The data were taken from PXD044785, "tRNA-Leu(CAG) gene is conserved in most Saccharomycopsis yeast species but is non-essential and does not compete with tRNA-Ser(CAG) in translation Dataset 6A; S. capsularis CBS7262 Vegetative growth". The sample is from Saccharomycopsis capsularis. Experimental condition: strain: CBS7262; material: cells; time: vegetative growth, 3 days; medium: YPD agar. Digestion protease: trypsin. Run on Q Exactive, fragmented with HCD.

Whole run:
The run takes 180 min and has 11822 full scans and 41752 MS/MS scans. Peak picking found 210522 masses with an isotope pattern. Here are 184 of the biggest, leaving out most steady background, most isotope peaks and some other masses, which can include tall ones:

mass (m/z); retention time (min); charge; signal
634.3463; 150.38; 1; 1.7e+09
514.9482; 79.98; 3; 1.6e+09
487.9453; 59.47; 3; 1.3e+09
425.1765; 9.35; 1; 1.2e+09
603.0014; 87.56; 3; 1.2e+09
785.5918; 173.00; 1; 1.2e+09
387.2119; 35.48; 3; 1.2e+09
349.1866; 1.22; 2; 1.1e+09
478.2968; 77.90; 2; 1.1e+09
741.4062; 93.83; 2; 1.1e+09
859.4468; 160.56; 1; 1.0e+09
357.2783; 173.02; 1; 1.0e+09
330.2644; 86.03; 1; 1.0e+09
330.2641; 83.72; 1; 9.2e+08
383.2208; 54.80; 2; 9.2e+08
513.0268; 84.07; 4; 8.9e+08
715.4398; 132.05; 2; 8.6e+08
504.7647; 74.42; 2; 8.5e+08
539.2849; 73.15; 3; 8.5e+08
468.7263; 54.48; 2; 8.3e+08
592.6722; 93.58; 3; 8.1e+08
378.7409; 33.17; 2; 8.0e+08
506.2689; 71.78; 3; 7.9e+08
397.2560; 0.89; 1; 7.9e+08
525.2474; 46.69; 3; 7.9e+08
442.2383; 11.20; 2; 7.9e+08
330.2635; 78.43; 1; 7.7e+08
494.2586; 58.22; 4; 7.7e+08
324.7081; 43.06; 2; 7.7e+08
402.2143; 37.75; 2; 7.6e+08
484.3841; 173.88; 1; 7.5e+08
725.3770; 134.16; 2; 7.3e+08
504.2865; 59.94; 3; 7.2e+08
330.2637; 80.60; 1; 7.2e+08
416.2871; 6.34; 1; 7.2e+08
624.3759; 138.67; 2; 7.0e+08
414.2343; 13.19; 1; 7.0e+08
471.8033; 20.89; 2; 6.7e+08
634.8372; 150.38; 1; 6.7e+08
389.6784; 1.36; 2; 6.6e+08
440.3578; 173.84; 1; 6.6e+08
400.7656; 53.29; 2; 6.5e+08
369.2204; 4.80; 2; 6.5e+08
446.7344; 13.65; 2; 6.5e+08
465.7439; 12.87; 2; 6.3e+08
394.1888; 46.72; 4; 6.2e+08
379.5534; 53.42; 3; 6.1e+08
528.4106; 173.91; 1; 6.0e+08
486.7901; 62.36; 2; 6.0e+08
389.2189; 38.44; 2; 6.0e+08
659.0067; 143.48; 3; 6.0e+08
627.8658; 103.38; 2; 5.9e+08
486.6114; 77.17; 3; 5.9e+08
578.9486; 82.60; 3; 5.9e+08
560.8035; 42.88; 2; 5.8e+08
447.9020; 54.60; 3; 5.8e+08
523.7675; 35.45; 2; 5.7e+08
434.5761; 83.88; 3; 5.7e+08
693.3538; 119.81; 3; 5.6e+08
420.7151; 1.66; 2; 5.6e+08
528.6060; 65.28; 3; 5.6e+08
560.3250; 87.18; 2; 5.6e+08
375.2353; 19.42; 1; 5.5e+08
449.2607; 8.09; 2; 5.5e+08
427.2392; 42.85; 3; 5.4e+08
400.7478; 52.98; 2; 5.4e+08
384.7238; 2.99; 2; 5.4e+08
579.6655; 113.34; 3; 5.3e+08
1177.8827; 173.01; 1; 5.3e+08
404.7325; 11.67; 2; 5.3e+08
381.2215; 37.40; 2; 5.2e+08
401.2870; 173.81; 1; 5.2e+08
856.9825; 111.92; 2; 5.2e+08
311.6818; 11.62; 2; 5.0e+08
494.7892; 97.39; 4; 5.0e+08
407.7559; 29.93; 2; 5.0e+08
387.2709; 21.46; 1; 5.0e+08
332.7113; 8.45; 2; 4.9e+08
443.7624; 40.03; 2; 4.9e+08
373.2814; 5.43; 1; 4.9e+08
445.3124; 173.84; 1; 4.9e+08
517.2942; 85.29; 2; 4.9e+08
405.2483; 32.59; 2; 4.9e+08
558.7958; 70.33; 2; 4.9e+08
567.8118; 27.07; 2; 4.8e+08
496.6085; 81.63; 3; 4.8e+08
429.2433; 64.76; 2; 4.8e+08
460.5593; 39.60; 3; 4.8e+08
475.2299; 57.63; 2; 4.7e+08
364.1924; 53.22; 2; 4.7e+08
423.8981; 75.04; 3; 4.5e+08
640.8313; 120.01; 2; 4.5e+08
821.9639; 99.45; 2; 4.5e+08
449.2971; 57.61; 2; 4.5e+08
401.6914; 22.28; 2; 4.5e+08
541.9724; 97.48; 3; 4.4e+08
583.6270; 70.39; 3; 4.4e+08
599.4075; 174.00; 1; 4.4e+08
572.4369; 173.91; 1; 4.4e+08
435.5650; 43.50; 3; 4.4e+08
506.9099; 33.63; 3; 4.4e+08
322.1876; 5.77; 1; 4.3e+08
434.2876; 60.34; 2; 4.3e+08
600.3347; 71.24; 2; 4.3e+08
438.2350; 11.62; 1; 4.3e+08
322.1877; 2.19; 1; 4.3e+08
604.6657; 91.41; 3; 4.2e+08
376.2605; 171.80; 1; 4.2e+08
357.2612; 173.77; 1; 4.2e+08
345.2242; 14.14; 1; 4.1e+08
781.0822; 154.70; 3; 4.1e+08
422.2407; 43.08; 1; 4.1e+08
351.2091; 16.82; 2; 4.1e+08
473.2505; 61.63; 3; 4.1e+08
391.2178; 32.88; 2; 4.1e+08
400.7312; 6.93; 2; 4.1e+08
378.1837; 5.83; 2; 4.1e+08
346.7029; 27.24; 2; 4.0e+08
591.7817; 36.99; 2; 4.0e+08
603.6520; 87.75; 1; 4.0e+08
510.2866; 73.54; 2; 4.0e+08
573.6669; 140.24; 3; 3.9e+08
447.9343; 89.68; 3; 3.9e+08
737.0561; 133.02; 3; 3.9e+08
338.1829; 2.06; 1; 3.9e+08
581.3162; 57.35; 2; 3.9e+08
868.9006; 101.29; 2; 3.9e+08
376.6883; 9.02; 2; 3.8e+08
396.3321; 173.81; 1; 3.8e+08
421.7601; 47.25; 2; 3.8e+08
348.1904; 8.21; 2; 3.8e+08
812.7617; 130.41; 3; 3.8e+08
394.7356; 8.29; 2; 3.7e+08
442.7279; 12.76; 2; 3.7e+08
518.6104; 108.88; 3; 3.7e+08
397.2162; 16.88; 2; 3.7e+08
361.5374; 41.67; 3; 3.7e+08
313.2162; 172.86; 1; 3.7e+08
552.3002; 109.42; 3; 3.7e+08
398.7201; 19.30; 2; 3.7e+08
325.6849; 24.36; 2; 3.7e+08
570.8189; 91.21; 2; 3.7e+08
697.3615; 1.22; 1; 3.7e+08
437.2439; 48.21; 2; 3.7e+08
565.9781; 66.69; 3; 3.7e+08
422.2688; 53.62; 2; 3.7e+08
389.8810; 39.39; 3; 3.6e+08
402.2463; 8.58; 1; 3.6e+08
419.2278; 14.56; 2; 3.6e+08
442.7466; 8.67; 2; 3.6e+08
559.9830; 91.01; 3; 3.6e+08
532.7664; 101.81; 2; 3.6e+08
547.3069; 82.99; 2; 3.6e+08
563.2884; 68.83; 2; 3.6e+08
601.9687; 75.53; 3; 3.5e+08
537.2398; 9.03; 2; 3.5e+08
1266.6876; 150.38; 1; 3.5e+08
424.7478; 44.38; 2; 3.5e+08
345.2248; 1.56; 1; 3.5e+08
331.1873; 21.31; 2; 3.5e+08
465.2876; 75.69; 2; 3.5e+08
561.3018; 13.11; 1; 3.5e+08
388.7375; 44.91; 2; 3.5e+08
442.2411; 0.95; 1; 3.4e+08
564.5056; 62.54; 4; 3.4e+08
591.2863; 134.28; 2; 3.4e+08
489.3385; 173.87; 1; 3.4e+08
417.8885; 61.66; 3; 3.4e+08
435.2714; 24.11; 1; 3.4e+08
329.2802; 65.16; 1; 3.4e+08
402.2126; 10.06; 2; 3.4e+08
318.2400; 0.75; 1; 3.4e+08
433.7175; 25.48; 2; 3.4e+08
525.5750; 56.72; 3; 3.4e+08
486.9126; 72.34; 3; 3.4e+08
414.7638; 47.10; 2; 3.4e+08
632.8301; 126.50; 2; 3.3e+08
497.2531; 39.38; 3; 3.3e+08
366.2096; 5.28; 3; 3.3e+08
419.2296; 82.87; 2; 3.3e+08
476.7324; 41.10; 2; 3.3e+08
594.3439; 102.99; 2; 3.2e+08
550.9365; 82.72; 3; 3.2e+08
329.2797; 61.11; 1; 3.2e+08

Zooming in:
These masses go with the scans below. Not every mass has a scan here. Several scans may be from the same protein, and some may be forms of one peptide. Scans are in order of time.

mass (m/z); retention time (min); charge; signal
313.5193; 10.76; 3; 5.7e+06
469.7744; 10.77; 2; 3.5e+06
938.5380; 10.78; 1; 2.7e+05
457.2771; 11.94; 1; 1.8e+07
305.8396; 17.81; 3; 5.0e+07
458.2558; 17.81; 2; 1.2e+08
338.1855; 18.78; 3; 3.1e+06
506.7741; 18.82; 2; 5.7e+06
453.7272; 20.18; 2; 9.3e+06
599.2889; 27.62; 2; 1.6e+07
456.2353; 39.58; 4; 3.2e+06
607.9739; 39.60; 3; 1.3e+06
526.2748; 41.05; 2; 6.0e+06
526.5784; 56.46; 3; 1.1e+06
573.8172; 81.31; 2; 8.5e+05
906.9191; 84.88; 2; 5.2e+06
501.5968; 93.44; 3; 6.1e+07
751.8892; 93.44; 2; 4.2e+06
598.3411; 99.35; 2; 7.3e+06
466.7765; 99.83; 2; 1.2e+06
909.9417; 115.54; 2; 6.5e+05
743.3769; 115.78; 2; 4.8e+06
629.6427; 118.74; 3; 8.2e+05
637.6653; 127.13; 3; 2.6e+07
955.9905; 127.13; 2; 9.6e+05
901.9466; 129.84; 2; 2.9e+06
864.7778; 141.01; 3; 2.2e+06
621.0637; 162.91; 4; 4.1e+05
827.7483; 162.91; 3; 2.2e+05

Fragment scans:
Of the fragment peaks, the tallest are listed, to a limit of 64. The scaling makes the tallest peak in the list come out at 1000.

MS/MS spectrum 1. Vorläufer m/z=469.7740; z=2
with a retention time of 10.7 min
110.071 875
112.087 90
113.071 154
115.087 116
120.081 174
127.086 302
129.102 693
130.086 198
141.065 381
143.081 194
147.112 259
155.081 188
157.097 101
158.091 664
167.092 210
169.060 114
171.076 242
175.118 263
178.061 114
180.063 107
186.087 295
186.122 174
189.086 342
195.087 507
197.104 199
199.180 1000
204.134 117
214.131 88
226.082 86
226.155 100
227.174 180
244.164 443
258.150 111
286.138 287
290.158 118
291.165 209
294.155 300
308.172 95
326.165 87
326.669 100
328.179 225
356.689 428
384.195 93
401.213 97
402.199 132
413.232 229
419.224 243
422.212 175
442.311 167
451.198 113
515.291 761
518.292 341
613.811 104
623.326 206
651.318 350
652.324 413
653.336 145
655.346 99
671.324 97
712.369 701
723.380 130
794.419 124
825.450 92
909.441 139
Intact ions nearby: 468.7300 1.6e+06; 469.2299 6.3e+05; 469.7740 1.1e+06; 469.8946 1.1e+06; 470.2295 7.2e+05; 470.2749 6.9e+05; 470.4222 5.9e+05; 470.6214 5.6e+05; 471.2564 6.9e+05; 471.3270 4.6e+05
Ion assignments: 147.112: y1 | 204.134: y2 | 291.165: y3 | 419.224: y4 | 518.292: y5 | 655.346: y6 | 328.179: y6++ | 712.369: y7 | 356.689: y7++ | 825.450: y8 | 413.232: y8++ | 227.174: b2 | 129.102: y1-H2O | 130.086: y1-NH3 | 186.122: y2-H2O | 401.213: y4-H2O | 402.199: y4-NH3 | 199.180: a2 | 294.155: int(GHV) | 308.172: int(IGH) | 422.212: int(GHVQ) | 110.071: Imm-H
Proposed sequence: LIGHVQSGK
Probability: 0.99

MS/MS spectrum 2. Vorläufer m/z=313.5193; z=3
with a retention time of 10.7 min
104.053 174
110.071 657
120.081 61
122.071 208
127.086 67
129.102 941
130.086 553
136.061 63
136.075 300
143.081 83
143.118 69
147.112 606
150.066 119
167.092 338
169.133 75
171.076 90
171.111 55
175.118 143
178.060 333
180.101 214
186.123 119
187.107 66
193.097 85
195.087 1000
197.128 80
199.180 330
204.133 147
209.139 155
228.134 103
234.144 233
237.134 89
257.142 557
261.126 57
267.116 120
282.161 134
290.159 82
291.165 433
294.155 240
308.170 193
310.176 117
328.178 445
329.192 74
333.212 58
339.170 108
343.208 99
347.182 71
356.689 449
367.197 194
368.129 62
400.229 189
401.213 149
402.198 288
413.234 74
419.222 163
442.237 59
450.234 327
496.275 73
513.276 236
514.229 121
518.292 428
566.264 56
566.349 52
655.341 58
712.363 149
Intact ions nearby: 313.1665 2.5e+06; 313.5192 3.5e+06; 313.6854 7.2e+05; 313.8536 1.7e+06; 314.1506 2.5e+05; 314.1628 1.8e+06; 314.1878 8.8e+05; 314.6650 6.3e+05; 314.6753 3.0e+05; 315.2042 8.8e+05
The same neutral mass as scan 1, in a different charge state and at about the same time. Shared peaks include that scan's y1, y2, y3, y4, y5, y6++, y7++ and y8++.
Ion assignments: 147.112: y1 | 204.133: y2 | 291.165: y3 | 419.222: y4 | 518.292: y5 | 328.178: y6++ | 356.689: y7++ | 413.234: y8++ | 129.102: y1-H2O | 130.086: y1-NH3 | 186.123: y2-H2O | 187.107: y2-NH3 | 401.213: y4-H2O | 402.198: y4-NH3 | 199.180: a2 | 294.155: int(GHV) | 308.170: int(IGH) | 110.071: Imm-H
Proposed sequence: LIGHVQSGK
Probability: 0.99

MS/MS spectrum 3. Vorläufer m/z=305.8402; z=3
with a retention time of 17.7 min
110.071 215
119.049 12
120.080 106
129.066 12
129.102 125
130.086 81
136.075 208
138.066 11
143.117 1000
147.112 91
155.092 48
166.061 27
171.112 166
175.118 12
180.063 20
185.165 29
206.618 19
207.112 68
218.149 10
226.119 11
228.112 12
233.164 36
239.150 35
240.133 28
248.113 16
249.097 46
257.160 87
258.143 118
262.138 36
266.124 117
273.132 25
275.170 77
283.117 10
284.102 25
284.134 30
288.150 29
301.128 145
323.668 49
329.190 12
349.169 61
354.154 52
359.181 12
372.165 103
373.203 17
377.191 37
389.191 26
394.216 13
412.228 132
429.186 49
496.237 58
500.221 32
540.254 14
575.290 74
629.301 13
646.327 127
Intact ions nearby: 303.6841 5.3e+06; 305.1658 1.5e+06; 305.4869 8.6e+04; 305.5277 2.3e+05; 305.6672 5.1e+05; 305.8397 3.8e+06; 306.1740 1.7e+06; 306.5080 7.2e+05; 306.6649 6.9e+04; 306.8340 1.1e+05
Ion assignments: 147.112: y1 | 275.170: y2 | 412.228: y3 | 206.618: y3++ | 575.290: y4 | 288.150: y4++ | 646.327: y5 | 323.668: y5++ | 373.203: y6++ | 171.112: b2 | 129.102: y1-H2O | 130.086: y1-NH3 | 257.160: y2-H2O | 258.143: y2-NH3 | 394.216: y3-H2O | 629.301: y5-NH3 | 143.117: a2 | 266.124: int(HQ) | 273.132: int(YH-CO) | 301.128: int(YH) | 372.165: int(AYH) | 429.186: int(YHQ) | 500.221: int(AYHQ) | 110.071: Imm-H | 136.075: Imm-Y
Proposed sequence: GLVAYHQK
Probability: 0.99

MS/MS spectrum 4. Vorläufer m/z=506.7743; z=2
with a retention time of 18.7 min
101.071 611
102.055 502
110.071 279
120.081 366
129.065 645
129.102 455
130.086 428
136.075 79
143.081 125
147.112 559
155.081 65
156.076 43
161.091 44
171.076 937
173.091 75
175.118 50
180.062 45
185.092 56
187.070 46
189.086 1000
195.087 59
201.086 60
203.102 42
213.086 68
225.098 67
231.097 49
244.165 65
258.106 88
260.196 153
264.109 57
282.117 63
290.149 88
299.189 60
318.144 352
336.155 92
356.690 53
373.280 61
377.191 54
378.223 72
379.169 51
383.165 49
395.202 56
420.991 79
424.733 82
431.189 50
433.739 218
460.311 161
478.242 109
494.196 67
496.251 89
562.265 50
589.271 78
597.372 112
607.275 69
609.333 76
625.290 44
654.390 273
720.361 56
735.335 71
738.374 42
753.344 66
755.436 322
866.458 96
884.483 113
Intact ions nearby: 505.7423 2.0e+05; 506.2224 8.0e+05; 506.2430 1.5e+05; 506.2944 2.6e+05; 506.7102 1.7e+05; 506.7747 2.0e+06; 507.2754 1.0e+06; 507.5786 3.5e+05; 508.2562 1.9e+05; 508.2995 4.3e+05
Ion assignments: 147.112: y1 | 260.196: y2 | 373.280: y3 | 460.311: y4 | 597.372: y5 | 299.189: y5++ | 654.390: y6 | 755.436: y7 | 378.223: y7++ | 884.483: y8 | 129.065: b2 | 258.106: b3 | 753.344: b8 | 129.102: y1-H2O | 130.086: y1-NH3 | 866.458: y8-H2O | 433.739: y8-H2O++ | 735.335: b8-H2O | 101.071: a2 | 173.091: int(AE-CO) | 195.087: int(GH) | 201.086: int(AE) | 203.102: int(ET-CO) | 213.086: int(ET-H2O) | 225.098: int(HS) | 231.097: int(ET) | 264.109: int(GHS-H2O) | 282.117: int(GHS) | 383.165: int(TGHS) | 395.202: int(GHSL) | 102.055: Imm-E | 110.071: Imm-H
Proposed sequence: GAETGHSLLK
Probability: 0.99

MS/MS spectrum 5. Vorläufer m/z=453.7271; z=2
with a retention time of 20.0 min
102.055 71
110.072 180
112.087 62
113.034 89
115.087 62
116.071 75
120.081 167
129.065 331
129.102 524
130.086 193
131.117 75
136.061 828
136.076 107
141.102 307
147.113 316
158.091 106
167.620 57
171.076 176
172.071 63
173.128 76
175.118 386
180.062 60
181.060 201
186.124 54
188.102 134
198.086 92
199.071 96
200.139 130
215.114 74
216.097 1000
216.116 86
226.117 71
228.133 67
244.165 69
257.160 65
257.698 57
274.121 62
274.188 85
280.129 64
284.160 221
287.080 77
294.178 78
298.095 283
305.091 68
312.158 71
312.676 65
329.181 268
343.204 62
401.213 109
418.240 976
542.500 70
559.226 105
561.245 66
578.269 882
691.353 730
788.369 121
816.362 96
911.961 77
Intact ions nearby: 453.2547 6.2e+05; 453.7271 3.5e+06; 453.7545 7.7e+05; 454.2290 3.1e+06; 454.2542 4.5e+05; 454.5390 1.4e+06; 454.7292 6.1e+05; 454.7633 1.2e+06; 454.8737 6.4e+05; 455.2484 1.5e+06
Ion assignments: 175.118: y1 | 274.188: y2 | 418.240: y4 | 578.269: y5 | 691.353: y6 | 216.097: b2 | 329.181: b3 | 158.091: y1-NH3 | 257.160: y2-NH3 | 343.204: y3-H2O | 401.213: y4-NH3 | 561.245: y5-NH3 | 788.369: y7-NH3 | 198.086: b2-H2O | 199.071: b2-NH3 | 312.158: b3-NH3 | 188.102: a2 | 200.139: int(NL-CO) | 228.133: int(NL) | 274.121: int(LC[Carbamidomethyl]) | 287.080: int(C[Carbamidomethyl]GS-H2O) | 305.091: int(C[Carbamidomethyl]GS) | 112.087: Imm-R-NH3
Proposed sequence: TNLC[Carbamidomethyl]GSVR
Probability: 0.99

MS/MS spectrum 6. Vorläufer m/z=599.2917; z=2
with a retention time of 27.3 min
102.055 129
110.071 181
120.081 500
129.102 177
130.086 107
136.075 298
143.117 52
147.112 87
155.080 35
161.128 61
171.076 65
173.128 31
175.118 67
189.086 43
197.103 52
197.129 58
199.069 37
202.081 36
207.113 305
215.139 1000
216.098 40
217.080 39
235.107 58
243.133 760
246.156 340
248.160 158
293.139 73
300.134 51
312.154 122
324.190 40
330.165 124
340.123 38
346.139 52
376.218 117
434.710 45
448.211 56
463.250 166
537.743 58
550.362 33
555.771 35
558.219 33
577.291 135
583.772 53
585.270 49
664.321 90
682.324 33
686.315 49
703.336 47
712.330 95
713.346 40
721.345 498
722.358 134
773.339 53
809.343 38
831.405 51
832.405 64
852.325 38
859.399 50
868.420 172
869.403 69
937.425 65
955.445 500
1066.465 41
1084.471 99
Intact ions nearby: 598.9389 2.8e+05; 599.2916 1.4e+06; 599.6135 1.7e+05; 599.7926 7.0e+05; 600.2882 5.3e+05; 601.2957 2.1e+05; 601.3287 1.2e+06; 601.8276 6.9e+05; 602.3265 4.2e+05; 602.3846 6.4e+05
Ion assignments: nothing assigned
Proposed sequence: unidentified

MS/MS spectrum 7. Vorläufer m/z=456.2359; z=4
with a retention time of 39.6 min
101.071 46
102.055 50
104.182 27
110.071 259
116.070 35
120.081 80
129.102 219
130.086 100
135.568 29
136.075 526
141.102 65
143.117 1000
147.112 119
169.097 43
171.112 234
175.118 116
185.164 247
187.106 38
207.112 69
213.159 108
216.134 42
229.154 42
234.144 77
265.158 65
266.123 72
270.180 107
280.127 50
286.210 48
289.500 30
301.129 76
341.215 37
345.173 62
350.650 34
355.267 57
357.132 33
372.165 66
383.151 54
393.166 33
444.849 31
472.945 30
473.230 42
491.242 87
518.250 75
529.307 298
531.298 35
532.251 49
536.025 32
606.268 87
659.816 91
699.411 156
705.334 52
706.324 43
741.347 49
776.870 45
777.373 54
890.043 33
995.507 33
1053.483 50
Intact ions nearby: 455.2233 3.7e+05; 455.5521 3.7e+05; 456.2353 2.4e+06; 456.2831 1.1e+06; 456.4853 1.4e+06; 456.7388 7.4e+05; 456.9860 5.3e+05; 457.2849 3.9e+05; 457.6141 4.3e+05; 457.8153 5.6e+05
Relative to scan 3, the neutral mass is about 906.42 Da heavier. Recurring here: scan 3's b2 and y1. Moved by the same mass, divided by the ion's charge: scan 3's y3++ to 659.816 (y10++ here), y4++ to 741.347 (y11++ here), y5++ to 776.870 (y12++ here).
Ion assignments: 147.112: y1 | 234.144: y2 | 491.242: y4 | 606.268: y5 | 705.334: y6 | 659.816: y10++ | 741.347: y11++ | 776.870: y12++ | 518.250: y12+++ | 171.112: b2 | 270.180: b3 | 341.215: b4 | 129.102: y1-H2O | 130.086: y1-NH3 | 216.134: y2-H2O | 345.173: y3-NH3 | 473.230: y4-H2O | 143.117: a2 | 185.164: int(LV-CO) | 213.159: int(LV) | 266.123: int(HQ) | 301.129: int(YH) | 372.165: int(AYH) | 101.071: Imm-Q | 102.055: Imm-E | 110.071: Imm-H | 136.075: Imm-Y | 777.373: y12++ isotope
Proposed sequence: GLVAYHQK[Carbamidomethyl]YVDEQSK
Probability: 0.60
Lower-ranked matches: GLVAYH[Carbamidomethyl]QKYVDEQSK, 0.10

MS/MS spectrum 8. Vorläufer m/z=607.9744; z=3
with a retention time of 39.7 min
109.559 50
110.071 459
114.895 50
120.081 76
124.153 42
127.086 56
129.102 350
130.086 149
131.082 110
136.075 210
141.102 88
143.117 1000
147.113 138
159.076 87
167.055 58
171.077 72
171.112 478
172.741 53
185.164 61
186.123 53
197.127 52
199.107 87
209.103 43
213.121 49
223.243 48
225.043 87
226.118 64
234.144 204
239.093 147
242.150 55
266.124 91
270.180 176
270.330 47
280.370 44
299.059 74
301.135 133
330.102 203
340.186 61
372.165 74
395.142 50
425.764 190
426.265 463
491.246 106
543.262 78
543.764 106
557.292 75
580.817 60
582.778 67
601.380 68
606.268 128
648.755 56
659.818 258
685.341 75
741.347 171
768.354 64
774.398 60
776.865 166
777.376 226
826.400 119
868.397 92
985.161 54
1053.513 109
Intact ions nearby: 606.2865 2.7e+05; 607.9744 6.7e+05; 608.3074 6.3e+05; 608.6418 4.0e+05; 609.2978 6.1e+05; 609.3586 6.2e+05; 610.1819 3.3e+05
Compared with scan 3, the neutral mass is about 906.40 Da heavier. The peaks in common include scan 3's b2 and y1. Moved by the same mass, divided by the ion's charge: scan 3's y3++ to 659.818 (y10++ here), y4++ to 741.347 (y11++ here), y5++ to 776.865 (y12++ here), y6++ to 826.400 (y13++ here).
Ion assignments: 147.113: y1 | 234.144: y2 | 491.246: y4 | 606.268: y5 | 868.397: y7 | 1053.513: y8 | 659.818: y10++ | 741.347: y11++ | 776.865: y12++ | 826.400: y13++ | 171.112: b2 | 270.180: b3 | 129.102: y1-H2O | 130.086: y1-NH3 | 582.778: y9-NH3++ | 768.354: y12-NH3++ | 143.117: a2 | 266.124: int(HQ) | 372.165: int(AYH) | 110.071: Imm-H | 136.075: Imm-Y
Proposed sequence: GLVAYHQK[Carbamidomethyl]YVDEQSK
Probability: 0.75

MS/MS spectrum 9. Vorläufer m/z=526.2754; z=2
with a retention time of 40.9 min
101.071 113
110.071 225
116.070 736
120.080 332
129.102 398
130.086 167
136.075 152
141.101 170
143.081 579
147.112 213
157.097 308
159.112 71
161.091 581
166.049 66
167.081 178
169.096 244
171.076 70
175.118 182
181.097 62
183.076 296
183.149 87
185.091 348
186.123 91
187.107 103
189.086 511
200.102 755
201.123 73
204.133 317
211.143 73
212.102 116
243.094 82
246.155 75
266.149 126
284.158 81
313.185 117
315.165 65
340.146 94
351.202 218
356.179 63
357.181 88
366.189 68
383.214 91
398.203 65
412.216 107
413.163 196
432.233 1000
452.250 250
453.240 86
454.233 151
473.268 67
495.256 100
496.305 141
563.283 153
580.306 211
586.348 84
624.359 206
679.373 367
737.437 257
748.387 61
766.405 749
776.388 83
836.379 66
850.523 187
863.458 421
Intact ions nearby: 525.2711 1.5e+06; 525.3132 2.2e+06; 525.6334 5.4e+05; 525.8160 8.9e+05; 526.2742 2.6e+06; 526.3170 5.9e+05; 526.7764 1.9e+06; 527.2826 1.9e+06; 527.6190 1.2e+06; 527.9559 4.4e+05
Ion assignments: 147.112: y1 | 204.133: y2 | 351.202: y3 | 452.250: y4 | 580.306: y5 | 679.373: y6 | 766.405: y7 | 863.458: y8 | 432.233: y8++ | 189.086: b2 | 129.102: y1-H2O | 130.086: y1-NH3 | 186.123: y2-H2O | 187.107: y2-NH3 | 563.283: y5-NH3 | 171.076: b2-H2O | 161.091: a2 | 157.097: int(PS-CO) | 167.081: int(PS-H2O) | 185.091: int(PS) | 266.149: int(PSV-H2O) | 284.158: int(PSV) | 315.165: int(SVQ) | 412.216: int(PSVQ) | 101.071: Imm-Q | 120.080: Imm-F
Proposed sequence: STPSVQTFGK
Probability: 0.99

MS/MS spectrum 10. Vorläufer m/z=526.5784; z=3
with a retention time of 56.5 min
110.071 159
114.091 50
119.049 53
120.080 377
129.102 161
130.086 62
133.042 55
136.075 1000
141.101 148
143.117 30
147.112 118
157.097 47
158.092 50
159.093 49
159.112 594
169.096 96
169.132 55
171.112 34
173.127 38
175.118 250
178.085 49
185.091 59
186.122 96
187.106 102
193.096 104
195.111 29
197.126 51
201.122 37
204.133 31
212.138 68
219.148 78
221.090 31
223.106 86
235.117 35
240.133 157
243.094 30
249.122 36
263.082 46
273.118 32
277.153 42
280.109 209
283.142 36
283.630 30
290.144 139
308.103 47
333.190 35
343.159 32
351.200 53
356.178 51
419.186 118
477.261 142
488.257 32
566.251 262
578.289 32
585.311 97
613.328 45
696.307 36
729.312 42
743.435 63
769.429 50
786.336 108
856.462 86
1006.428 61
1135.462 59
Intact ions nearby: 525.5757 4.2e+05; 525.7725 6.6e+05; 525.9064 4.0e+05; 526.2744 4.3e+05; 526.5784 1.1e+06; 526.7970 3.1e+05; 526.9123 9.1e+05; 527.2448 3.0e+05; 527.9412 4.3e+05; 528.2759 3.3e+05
Ion assignments: 175.118: y1 | 290.144: y2 | 419.186: y3 | 566.251: y4 | 283.630: y4++ | 729.312: y5 | 786.336: y6 | 1006.428: y8 | 1135.462: y9 | 696.307: y11++ | 187.106: b2 | 158.092: y1-NH3 | 273.118: y2-NH3 | 169.096: b2-H2O | 240.133: b3-H2O | 159.112: a2 | 143.117: int(VA-CO) | 171.112: int(VA) | 193.096: int(GY-CO) | 221.090: int(GY) | 120.080: Imm-F | 136.075: Imm-Y
Proposed sequence: SVAK[Carbamidomethyl]EGYGYFEDR
Probability: 0.75

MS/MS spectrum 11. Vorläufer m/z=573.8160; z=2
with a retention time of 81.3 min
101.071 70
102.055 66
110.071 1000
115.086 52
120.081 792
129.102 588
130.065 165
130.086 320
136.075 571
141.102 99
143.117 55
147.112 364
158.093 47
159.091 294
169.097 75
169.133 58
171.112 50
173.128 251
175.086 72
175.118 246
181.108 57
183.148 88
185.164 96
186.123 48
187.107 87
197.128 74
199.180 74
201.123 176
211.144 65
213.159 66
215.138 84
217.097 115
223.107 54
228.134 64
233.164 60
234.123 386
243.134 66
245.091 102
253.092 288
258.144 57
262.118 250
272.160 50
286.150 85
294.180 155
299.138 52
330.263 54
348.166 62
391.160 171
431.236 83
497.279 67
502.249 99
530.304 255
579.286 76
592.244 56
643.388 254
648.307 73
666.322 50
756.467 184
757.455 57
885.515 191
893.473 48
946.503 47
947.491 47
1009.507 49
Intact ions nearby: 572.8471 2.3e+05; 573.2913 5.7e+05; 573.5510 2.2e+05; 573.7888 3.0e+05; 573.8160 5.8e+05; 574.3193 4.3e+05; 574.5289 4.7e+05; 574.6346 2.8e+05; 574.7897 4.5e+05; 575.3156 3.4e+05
Ion assignments: 175.118: y1 | 431.236: y3 | 530.304: y4 | 643.388: y5 | 756.467: y6 | 885.515: y7 | 262.118: b2 | 391.160: b3 | 158.093: y1-NH3 | 286.150: y2-NH3 | 245.091: b2-NH3 | 234.123: a2 | 101.071: Imm-Q | 102.055: Imm-E | 120.081: Imm-F
Proposed sequence: NFELIVQQR
Probability: 0.99

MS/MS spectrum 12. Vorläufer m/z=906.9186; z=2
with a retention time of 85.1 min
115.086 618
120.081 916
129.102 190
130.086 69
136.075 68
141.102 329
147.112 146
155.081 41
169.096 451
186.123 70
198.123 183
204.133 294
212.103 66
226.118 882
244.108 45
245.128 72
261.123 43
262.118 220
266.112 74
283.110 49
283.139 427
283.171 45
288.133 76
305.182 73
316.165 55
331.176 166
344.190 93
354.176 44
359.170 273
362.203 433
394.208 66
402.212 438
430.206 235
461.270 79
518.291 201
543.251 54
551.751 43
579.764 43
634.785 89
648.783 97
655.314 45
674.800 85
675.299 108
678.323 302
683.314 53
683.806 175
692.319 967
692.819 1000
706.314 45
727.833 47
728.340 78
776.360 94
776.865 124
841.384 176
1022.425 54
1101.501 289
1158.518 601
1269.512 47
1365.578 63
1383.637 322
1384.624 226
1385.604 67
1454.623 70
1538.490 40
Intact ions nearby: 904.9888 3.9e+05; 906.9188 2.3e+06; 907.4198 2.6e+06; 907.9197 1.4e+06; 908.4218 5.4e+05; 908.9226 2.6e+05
Ion assignments: 147.112: y1 | 204.133: y2 | 305.182: y3 | 362.203: y4 | 461.270: y5 | 518.291: y6 | 678.323: y7 | 841.384: y8 | 1101.501: y10 | 1158.518: y11 | 579.764: y11++ | 1383.637: y13 | 692.319: y13++ | 727.833: y14++ | 776.360: y15++ | 262.118: b3 | 359.170: b4 | 430.206: b5 | 655.314: b7 | 129.102: y1-H2O | 130.086: y1-NH3 | 186.123: y2-H2O | 344.190: y4-H2O | 634.785: y12-H2O++ | 683.314: y13-H2O++ | 683.806: y13-NH3++ | 244.108: b3-H2O | 331.176: a4 | 402.212: a5 | 141.102: int(PA-CO) | 155.081: int(GP) | 169.096: int(PA) | 198.123: int(PQ-CO) | 226.118: int(PQ) | 245.128: int(FP) | 261.123: int(PY) | 283.139: int(PQG) | 316.165: int(FPA) | 354.176: int(APQG) | 394.208: int(PAPQ) | 543.251: int(PQGPY) | 706.314: int(PQGPYY) | 120.081: Imm-F | 136.075: Imm-Y | 692.819: y13++ isotope | 728.340: y14++ isotope | 776.865: y15++ isotope
Proposed sequence: GGFPAPQGPYYC[Carbamidomethyl]GVGTGK
Probability: 0.99

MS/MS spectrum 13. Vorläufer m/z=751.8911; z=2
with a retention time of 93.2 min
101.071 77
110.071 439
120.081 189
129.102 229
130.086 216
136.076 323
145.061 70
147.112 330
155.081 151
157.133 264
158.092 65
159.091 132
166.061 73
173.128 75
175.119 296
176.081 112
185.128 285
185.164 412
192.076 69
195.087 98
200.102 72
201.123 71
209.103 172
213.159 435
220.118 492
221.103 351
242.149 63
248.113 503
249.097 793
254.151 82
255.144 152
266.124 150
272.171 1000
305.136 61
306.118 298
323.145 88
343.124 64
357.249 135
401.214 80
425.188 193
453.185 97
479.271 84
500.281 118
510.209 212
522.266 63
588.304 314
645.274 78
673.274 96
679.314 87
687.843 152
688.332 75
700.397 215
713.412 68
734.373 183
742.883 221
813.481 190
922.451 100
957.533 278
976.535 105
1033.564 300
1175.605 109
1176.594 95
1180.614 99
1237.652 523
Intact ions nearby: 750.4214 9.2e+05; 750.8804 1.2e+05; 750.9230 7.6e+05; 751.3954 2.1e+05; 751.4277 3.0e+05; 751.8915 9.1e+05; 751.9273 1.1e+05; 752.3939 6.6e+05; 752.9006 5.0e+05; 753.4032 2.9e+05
Ion assignments: 175.119: y1 | 272.171: y2 | 401.214: y3 | 500.281: y4 | 700.397: y6 | 1033.564: y9 | 1237.652: y11 | 266.124: b2 | 323.145: b3 | 158.092: y1-NH3 | 255.144: y2-NH3 | 248.113: b2-H2O | 249.097: b2-NH3 | 305.136: b3-H2O | 306.118: b3-NH3 | 453.185: b4-NH3 | 101.071: a1 | 742.883: p-H2O++ | 173.128: int(SI-CO) | 185.164: int(IV-CO) | 195.087: int(HG) | 201.123: int(SI) | 213.159: int(IV) | 110.071: Imm-H | 120.081: Imm-F | 136.076: Imm-Y
Proposed sequence: QHGFAYVSIVEPR
Probability: 0.99

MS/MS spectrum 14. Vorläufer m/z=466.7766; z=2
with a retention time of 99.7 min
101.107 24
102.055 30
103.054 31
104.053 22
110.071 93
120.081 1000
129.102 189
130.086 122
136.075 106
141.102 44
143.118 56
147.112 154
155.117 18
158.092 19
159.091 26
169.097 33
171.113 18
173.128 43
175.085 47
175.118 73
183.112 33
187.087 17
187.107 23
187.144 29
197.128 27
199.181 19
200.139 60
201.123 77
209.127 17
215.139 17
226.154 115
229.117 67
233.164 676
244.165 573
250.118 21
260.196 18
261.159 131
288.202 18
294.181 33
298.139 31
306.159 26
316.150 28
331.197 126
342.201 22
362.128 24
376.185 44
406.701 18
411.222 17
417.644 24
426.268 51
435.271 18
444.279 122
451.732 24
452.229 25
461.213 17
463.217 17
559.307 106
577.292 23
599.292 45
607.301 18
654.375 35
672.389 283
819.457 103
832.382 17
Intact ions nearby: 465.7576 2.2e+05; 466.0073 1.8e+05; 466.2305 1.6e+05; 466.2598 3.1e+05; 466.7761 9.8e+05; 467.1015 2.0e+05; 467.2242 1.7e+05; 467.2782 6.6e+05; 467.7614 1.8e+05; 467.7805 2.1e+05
Ion assignments: 147.112: y1 | 244.165: y2 | 331.197: y3 | 444.279: y4 | 672.389: y6 | 819.457: y7 | 261.159: b2 | 376.185: b3 | 129.102: y1-H2O | 130.086: y1-NH3 | 226.154: y2-H2O | 426.268: y4-H2O | 654.375: y6-H2O | 233.164: a2 | 173.128: int(IS-CO) | 183.112: int(IS-H2O) | 201.123: int(IS) | 229.117: int(DL) | 342.201: int(DLI) | 101.107: Imm-K | 120.081: Imm-F
Proposed sequence: LFDLISPK
Probability: 0.99

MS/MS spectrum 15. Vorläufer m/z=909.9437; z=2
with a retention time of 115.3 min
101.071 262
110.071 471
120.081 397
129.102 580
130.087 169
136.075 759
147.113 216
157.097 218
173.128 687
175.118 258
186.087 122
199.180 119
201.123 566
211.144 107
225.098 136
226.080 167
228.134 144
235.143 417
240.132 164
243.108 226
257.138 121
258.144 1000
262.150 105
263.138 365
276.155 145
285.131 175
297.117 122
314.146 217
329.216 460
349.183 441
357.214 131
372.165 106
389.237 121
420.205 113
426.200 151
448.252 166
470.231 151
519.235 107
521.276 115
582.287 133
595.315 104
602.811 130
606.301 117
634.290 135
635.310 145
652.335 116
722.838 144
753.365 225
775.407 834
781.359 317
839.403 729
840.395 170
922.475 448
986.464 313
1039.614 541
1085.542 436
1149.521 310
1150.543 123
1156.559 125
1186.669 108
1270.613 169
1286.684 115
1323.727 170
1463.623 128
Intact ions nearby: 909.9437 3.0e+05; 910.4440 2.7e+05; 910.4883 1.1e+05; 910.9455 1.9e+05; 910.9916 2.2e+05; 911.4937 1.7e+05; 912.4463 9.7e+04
Ion assignments: 175.118: y1 | 262.150: y2 | 349.183: y3 | 448.252: y4 | 595.315: y5 | 839.403: y7 | 986.464: y8 | 1149.521: y9 | 201.123: b2 | 258.144: b3 | 357.214: b4 | 775.407: y7-CH4SO | 922.475: y8-CH4SO | 1085.542: y9-CH4SO | 1270.613: y11-CH4SO | 722.838: y12-H2O++ | 240.132: b3-H2O | 582.287: b6-NH3 | 652.335: b7-H2O | 173.128: a2 | 329.216: a4 | 314.146: int(QNA) | 101.071: Imm-Q | 120.081: Imm-F | 136.075: Imm-Y
Proposed sequence: SIGVQNAYFPM[Oxidation]FVSSR
Probability: 0.99

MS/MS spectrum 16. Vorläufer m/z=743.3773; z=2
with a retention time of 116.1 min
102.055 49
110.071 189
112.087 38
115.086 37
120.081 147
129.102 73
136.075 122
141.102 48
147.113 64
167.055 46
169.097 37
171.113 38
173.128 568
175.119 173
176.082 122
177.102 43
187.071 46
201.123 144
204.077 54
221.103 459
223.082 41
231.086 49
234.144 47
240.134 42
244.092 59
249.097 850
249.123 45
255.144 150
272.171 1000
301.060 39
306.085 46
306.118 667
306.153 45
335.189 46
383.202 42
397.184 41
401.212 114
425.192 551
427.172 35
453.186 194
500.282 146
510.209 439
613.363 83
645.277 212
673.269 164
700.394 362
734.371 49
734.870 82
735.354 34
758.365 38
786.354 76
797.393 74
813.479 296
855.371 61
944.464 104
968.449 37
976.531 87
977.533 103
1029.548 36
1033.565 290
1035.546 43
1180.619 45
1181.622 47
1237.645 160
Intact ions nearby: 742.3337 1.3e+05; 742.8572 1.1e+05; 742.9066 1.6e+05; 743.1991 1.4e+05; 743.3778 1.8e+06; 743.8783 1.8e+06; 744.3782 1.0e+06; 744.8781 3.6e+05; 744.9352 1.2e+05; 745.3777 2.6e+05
Compared with scan 13, the neutral mass is about 17.03 Da lighter. The peaks in common include that scan's y1, y2, y3, y4, y6, y9 and y11. Shifted by that mass: that scan's b2 to 249.097, b3 to 306.118.
Ion assignments: 175.119: y1 | 272.171: y2 | 401.212: y3 | 500.282: y4 | 613.363: y5 | 700.394: y6 | 1033.565: y9 | 1180.619: y10 | 1237.645: y11 | 249.097: b2 | 306.118: b3 | 453.186: b4 | 786.354: b7 | 255.144: y2-NH3 | 383.202: y3-H2O | 231.086: b2-H2O | 855.371: b8-H2O | 968.449: b9-H2O | 221.103: a2 | 425.192: a4 | 758.365: a7 | 734.371: p-H2O++ | 734.870: p-NH3++ | 173.128: int(SI-CO) | 201.123: int(SI) | 102.055: Imm-E | 110.071: Imm-H | 112.087: Imm-R-NH3 | 120.081: Imm-F | 136.075: Imm-Y | 1181.622: y10 isotope
Proposed sequence: [Gln->pyro-Glu]-QHGFAYVSIVEPR
Probability: 0.99

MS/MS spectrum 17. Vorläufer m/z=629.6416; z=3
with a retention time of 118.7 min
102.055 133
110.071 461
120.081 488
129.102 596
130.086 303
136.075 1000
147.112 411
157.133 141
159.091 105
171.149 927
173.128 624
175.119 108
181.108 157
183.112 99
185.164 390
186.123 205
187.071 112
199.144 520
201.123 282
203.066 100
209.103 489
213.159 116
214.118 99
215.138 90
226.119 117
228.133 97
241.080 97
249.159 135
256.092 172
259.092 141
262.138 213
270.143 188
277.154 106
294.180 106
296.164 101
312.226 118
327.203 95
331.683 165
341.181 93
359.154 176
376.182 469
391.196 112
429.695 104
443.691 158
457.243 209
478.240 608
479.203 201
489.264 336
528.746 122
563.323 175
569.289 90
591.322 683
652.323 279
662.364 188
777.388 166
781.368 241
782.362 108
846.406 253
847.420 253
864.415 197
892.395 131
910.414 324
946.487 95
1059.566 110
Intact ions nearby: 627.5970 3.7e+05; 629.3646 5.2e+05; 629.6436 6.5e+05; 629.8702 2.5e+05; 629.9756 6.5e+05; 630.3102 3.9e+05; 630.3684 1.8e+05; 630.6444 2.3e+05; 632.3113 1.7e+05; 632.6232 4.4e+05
Ion assignments: 147.112: y1 | 262.138: y2 | 376.182: y3 | 489.264: y4 | 652.323: y5 | 781.368: y6 | 910.414: y7 | 209.103: b2 | 478.240: b5 | 591.322: b6 | 296.164: b6++ | 662.364: b7 | 331.683: b7++ | 777.388: b8 | 864.415: b9 | 129.102: y1-H2O | 130.086: y1-NH3 | 359.154: y3-NH3 | 892.395: y7-H2O | 846.406: b9-H2O | 181.108: a2 | 173.128: int(SL-CO) | 183.112: int(SL-H2O) | 187.071: int(AD) | 201.123: int(SL) | 203.066: int(DS) | 228.133: int(LN) | 241.080: int(EE-H2O) | 249.159: int(YL-CO) | 259.092: int(EE) | 270.143: int(APT) | 277.154: int(YL) | 341.181: int(APTA) | 391.196: int(YLN) | 569.289: int(PTALAD) | 102.055: Imm-E | 110.071: Imm-H | 136.075: Imm-Y
Proposed sequence: HAPTALADSLEEYLNDK
Probability: 0.99

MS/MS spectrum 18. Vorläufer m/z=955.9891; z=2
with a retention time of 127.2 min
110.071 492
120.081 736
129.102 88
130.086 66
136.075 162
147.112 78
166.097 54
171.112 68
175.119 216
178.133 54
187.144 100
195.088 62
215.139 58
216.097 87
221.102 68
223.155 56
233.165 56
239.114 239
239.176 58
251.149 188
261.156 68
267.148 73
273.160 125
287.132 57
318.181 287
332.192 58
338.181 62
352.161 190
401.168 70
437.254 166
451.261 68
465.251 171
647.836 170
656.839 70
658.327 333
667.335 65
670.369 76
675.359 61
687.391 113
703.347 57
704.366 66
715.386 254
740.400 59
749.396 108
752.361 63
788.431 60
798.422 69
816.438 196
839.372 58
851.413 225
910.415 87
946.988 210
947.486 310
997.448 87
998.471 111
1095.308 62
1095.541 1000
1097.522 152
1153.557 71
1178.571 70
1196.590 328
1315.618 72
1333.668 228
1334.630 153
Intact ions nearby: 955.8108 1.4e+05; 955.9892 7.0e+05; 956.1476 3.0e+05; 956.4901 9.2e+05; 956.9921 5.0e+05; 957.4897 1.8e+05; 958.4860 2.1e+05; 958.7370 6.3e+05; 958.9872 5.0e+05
Ion assignments: 175.119: y1 | 338.181: y2 | 451.261: y3 | 667.335: y5 | 851.413: y7 | 1095.541: y9 | 1196.590: y10 | 1333.668: y11 | 171.112: b2 | 318.181: b3 | 465.251: b4 | 715.386: b6 | 816.438: b7 | 1178.571: y10-H2O | 1315.618: y11-H2O | 658.327: y11-H2O++ | 798.422: b7-H2O | 437.254: a4 | 687.391: a6 | 946.988: p-H2O++ | 947.486: p-NH3++ | 221.102: int(HT-H2O) | 223.155: int(LH-CO) | 239.114: int(HT) | 251.149: int(LH) | 352.161: int(GFF) | 401.168: int(PSSE) | 110.071: Imm-H | 120.081: Imm-F | 136.075: Imm-Y
Proposed sequence: LGFFLHTPFPSSEIYR
Probability: 0.99

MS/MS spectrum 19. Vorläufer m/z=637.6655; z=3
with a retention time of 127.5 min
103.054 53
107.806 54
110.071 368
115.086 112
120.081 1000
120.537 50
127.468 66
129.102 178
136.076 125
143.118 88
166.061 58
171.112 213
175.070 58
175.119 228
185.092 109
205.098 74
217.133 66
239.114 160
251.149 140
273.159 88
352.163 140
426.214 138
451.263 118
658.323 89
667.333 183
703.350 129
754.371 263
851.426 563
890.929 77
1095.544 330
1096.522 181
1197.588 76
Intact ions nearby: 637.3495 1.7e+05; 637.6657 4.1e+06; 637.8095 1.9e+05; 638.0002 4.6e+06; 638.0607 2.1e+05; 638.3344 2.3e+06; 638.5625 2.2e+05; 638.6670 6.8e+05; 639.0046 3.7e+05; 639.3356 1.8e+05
Same neutral mass as scan 18, at another charge and at about the same time. The peaks in common include that scan's b2, y1, y3, y5, y7 and y9.
Ion assignments: 175.119: y1 | 451.263: y3 | 667.333: y5 | 754.371: y6 | 851.426: y7 | 426.214: y7++ | 1095.544: y9 | 171.112: b2 | 658.323: y11-H2O++ | 890.929: y15-NH3++ | 143.118: a2 | 175.070: int(SS) | 185.092: int(PS) | 205.098: int(GF) | 239.114: int(HT) | 251.149: int(LH) | 352.163: int(GFF) | 110.071: Imm-H | 120.081: Imm-F | 136.076: Imm-Y
Proposed sequence: LGFFLHTPFPSSEIYR
Probability: 0.90

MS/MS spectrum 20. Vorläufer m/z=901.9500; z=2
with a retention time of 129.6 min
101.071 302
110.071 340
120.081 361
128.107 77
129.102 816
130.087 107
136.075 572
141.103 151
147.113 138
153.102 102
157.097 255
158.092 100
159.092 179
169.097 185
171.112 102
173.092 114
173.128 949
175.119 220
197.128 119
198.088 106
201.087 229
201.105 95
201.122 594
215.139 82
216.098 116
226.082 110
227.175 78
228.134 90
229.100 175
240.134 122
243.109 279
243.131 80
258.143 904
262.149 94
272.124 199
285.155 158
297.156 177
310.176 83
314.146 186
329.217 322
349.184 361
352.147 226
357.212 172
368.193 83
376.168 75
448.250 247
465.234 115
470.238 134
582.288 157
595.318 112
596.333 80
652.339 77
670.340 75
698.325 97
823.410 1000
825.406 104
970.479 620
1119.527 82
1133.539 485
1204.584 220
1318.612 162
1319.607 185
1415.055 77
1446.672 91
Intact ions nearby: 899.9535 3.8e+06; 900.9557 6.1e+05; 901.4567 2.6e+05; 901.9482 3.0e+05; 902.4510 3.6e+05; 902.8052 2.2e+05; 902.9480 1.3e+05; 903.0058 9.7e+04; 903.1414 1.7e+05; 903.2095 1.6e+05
Relative to scan 15, the neutral mass is about 15.99 Da lighter. Shared peaks include scan 15's b2, b3, b4, y1, y2, y3, y4 and y5. Moved by the same mass: scan 15's y7 to 823.410, y8 to 970.479, y9 to 1133.539.
Ion assignments: 175.119: y1 | 262.149: y2 | 349.184: y3 | 448.250: y4 | 595.318: y5 | 823.410: y7 | 970.479: y8 | 1133.539: y9 | 1204.584: y10 | 1318.612: y11 | 1446.672: y12 | 201.122: b2 | 258.143: b3 | 357.212: b4 | 670.340: b7 | 158.092: y1-NH3 | 240.134: b3-H2O | 582.288: b6-NH3 | 652.339: b7-H2O | 173.128: a2 | 329.217: a4 | 129.102: int(GV-CO) | 157.097: int(GV) | 171.112: int(IG) | 201.105: int(PM-CO) | 228.134: int(VQ) | 229.100: int(PM) | 243.109: int(QN) | 285.155: int(GVQ) | 314.146: int(QNA) | 376.168: int(FPM) | 101.071: Imm-Q | 120.081: Imm-F | 136.075: Imm-Y | 1319.607: y11 isotope
Proposed sequence: SIGVQNAYFPMFVSSR
Probability: 0.99

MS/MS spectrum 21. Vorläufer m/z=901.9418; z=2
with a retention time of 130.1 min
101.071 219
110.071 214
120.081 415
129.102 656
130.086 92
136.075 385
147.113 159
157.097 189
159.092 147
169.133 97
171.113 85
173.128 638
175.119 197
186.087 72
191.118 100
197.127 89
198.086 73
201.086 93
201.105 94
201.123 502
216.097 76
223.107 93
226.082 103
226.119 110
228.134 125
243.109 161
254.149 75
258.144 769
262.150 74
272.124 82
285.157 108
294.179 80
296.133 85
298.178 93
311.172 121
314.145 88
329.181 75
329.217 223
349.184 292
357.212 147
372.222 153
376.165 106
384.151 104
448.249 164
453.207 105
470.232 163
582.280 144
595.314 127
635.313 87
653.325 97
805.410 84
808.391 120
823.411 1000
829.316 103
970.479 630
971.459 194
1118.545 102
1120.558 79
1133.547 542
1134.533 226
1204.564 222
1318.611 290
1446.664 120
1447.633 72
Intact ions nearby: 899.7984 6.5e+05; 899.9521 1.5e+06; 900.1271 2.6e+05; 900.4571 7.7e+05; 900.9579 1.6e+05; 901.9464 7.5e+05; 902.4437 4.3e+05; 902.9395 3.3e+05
Same precursor as scan 20. Recurring here: scan 20's y4, y5, y7, y8, y9, y10, y11 and y12.
Ion assignments: 175.119: y1 | 262.150: y2 | 349.184: y3 | 448.249: y4 | 595.314: y5 | 823.411: y7 | 970.479: y8 | 1133.547: y9 | 1204.564: y10 | 1318.611: y11 | 1446.664: y12 | 201.123: b2 | 258.144: b3 | 357.212: b4 | 805.410: y7-H2O | 582.280: b6-NH3 | 653.325: b7-NH3 | 173.128: a2 | 329.217: a4 | 129.102: int(GV-CO) | 157.097: int(GV) | 171.113: int(IG) | 186.087: int(NA) | 228.134: int(VQ) | 243.109: int(QN) | 285.157: int(GVQ) | 314.145: int(QNA) | 376.165: int(FPM) | 101.071: Imm-Q | 120.081: Imm-F | 136.075: Imm-Y
Proposed sequence: SIGVQNAYFPMFVSSR
Probability: 0.90

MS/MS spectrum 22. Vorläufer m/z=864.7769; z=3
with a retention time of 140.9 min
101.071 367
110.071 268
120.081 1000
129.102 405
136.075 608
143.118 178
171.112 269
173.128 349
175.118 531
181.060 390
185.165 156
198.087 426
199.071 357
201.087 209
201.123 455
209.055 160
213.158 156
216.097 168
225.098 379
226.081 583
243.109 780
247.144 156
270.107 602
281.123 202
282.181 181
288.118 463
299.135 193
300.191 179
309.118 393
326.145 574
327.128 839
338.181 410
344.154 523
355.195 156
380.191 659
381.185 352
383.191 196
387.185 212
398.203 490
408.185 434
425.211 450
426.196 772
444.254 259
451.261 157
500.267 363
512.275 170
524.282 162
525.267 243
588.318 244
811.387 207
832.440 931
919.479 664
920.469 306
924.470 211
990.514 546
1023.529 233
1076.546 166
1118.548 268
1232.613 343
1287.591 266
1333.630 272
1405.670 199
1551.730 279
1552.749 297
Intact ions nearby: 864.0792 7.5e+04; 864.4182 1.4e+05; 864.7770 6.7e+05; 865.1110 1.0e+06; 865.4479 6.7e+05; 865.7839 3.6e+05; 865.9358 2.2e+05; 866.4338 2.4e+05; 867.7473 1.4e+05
Ion assignments: 175.118: y1 | 338.181: y2 | 451.261: y3 | 588.318: y4 | 832.440: y6 | 919.479: y7 | 990.514: y8 | 1232.613: y10 | 243.109: b2 | 344.154: b3 | 225.098: b2-H2O | 226.081: b2-NH3 | 326.145: b3-H2O | 327.128: b3-NH3 | 425.211: b4-H2O | 426.196: b4-NH3 | 524.282: b5-H2O | 525.267: b5-NH3 | 811.387: b8-H2O | 924.470: b9-H2O | 1023.529: b10-H2O | 101.071: a1 | 143.118: int(VA-CO) | 171.112: int(VA) | 173.128: int(TV-CO) | 185.165: int(LV-CO) | 198.087: int(NT-H2O) | 201.087: int(AE) | 201.123: int(TV) | 213.158: int(LV) | 216.097: int(NT) | 247.144: int(VF) | 270.107: int(AES-H2O) | 282.181: int(TVV-H2O) | 288.118: int(AES) | 300.191: int(TVV) | 387.185: int(VAES) | 110.071: Imm-H | 120.081: Imm-F | 136.075: Imm-Y
Proposed sequence: QNTVVAESLVFATNQASPFHIYR
Probability: 0.90

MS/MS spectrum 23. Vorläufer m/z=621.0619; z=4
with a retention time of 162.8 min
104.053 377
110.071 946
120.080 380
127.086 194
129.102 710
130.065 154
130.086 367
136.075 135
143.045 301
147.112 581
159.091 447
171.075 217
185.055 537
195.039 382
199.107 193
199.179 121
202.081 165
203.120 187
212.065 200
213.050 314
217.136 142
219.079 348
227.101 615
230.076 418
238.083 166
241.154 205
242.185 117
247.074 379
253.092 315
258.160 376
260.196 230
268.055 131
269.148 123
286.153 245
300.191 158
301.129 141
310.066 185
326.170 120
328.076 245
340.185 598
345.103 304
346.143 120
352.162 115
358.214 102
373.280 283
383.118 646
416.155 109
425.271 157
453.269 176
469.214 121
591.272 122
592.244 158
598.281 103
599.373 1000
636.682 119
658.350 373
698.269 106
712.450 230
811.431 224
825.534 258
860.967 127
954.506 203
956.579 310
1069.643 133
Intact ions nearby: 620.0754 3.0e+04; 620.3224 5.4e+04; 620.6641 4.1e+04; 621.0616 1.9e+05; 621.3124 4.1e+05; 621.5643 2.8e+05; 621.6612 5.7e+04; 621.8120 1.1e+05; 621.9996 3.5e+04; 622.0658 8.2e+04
Ion assignments: 147.112: y1 | 260.196: y2 | 373.280: y3 | 599.373: y5 | 300.191: y5++ | 712.450: y6 | 825.534: y7 | 956.579: y8 | 811.431: y13++ | 860.967: y14++ | 230.076: b2 | 345.103: b3 | 129.102: y1-H2O | 130.086: y1-NH3 | 242.185: y2-H2O | 212.065: b2-H2O | 213.050: b2-NH3 | 328.076: b3-NH3 | 698.269: b11-NH3++ | 202.081: a2 | 199.107: int(PE-CO) | 219.079: int(DM-CO) | 227.101: int(PE) | 247.074: int(DM) | 253.092: int(HD) | 258.160: int(VW-CO) | 286.153: int(VW) | 301.129: int(YH) | 340.185: int(LPE) | 346.143: int(DMV) | 352.162: int(VHD) | 358.214: int(LML) | 416.155: int(HDY) | 453.269: int(LLPE) | 104.053: Imm-M | 110.071: Imm-H | 136.075: Imm-Y | 159.091: Imm-W
Proposed sequence: NDDMVWVHDYHLMLLPELLK
Probability: 0.99

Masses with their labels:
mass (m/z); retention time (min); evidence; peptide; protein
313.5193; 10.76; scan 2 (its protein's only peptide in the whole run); LIGHVQSGK; Ede1 protein (A0AAV5QWL4) (rests on one peptide)
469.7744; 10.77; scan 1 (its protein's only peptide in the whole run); LIGHVQSGK; Ede1 protein (A0AAV5QWL4) (rests on one peptide)
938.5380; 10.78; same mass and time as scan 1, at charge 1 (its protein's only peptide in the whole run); LIGHVQSGK; Ede1 protein (A0AAV5QWL4) (rests on one peptide)
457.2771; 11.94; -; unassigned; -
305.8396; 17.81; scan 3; GLVAYHQK; Ribosomal 40S subunit protein S16B (A0AAV5QEW7)
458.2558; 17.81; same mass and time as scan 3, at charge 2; GLVAYHQK; Ribosomal 40S subunit protein S16B (A0AAV5QEW7)
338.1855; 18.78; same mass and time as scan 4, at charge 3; GAETGHSLLK; V-type proton ATPase subunit D (A0AAV5QNI3)
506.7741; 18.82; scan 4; GAETGHSLLK; V-type proton ATPase subunit D (A0AAV5QNI3)
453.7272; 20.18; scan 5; TNLC[Carbamidomethyl]GSVR; S-(hydroxymethyl)glutathione dehydrogenase (A0AAV5QGK2)
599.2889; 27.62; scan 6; unassigned; -
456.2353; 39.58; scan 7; GLVAYHQK[Carbamidomethyl]YVDEQSK (uncertain); Ribosomal 40S subunit protein S16B (A0AAV5QEW7), if the peptide is right
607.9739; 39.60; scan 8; GLVAYHQK[Carbamidomethyl]YVDEQSK (uncertain); Ribosomal 40S subunit protein S16B (A0AAV5QEW7), if the peptide is right
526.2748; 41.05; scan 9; STPSVQTFGK; Ribosomal 40S subunit protein S16B (A0AAV5QEW7)
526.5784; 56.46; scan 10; SVAK[Carbamidomethyl]EGYGYFEDR (uncertain); Glutamine synthetase (A0AAV5QPD4), if the peptide is right
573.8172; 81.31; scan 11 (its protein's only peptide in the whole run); NFELIVQQR; Sorting nexin 1 (A0AAV5QGV7) (rests on one peptide)
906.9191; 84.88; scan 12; GGFPAPQGPYYC[Carbamidomethyl]GVGTGK; Glutamine synthetase (A0AAV5QPD4)
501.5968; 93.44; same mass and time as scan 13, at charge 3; QHGFAYVSIVEPR; NADPH dehydrogenase (A0AAV5QGE1)
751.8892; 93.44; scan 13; QHGFAYVSIVEPR; NADPH dehydrogenase (A0AAV5QGE1)
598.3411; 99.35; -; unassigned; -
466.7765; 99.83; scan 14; LFDLISPK; Structural maintenance of chromosomes protein (A0AAV5QWK0)
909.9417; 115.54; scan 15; SIGVQNAYFPM[Oxidation]FVSSR; proline--tRNA ligase (A0AAV5QP41)
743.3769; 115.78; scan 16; [Gln->pyro-Glu]-QHGFAYVSIVEPR; NADPH dehydrogenase (A0AAV5QGE1)
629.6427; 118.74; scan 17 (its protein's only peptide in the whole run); HAPTALADSLEEYLNDK; Yap1801 protein (A0AAV5QNV3) (rests on one peptide)
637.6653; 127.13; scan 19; LGFFLHTPFPSSEIYR; Trehalose-6-phosphate synthase (A0AAV5QR85)
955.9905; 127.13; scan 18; LGFFLHTPFPSSEIYR; Trehalose-6-phosphate synthase (A0AAV5QR85)
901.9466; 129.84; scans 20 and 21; SIGVQNAYFPMFVSSR; proline--tRNA ligase (A0AAV5QP41)
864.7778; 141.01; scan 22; QNTVVAESLVFATNQASPFHIYR; Oxidoreductase (A0AAV5QDN1)
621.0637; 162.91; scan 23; NDDMVWVHDYHLMLLPELLK; Trehalose-6-phosphate synthase (A0AAV5QR85)
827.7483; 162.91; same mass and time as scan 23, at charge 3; NDDMVWVHDYHLMLLPELLK; Trehalose-6-phosphate synthase (A0AAV5QR85)

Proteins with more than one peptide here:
- Scans 3 and 9: 2 peptides of Ribosomal 40S subunit protein S16B (DASC09_007030, A0AAV5QEW7, Saccharomycopsis crataegensis). These scans cover residues 2-11 and 87-94 of its 142 residues. Scans 7 and 8 may belong here too.
- Scans 18, 19 and 23: 2 peptides of Trehalose-6-phosphate synthase (DASC09_042690, A0AAV5QR85, Saccharomycopsis crataegensis). These scans cover residues 135-154 and 167-182 of its 493 residues.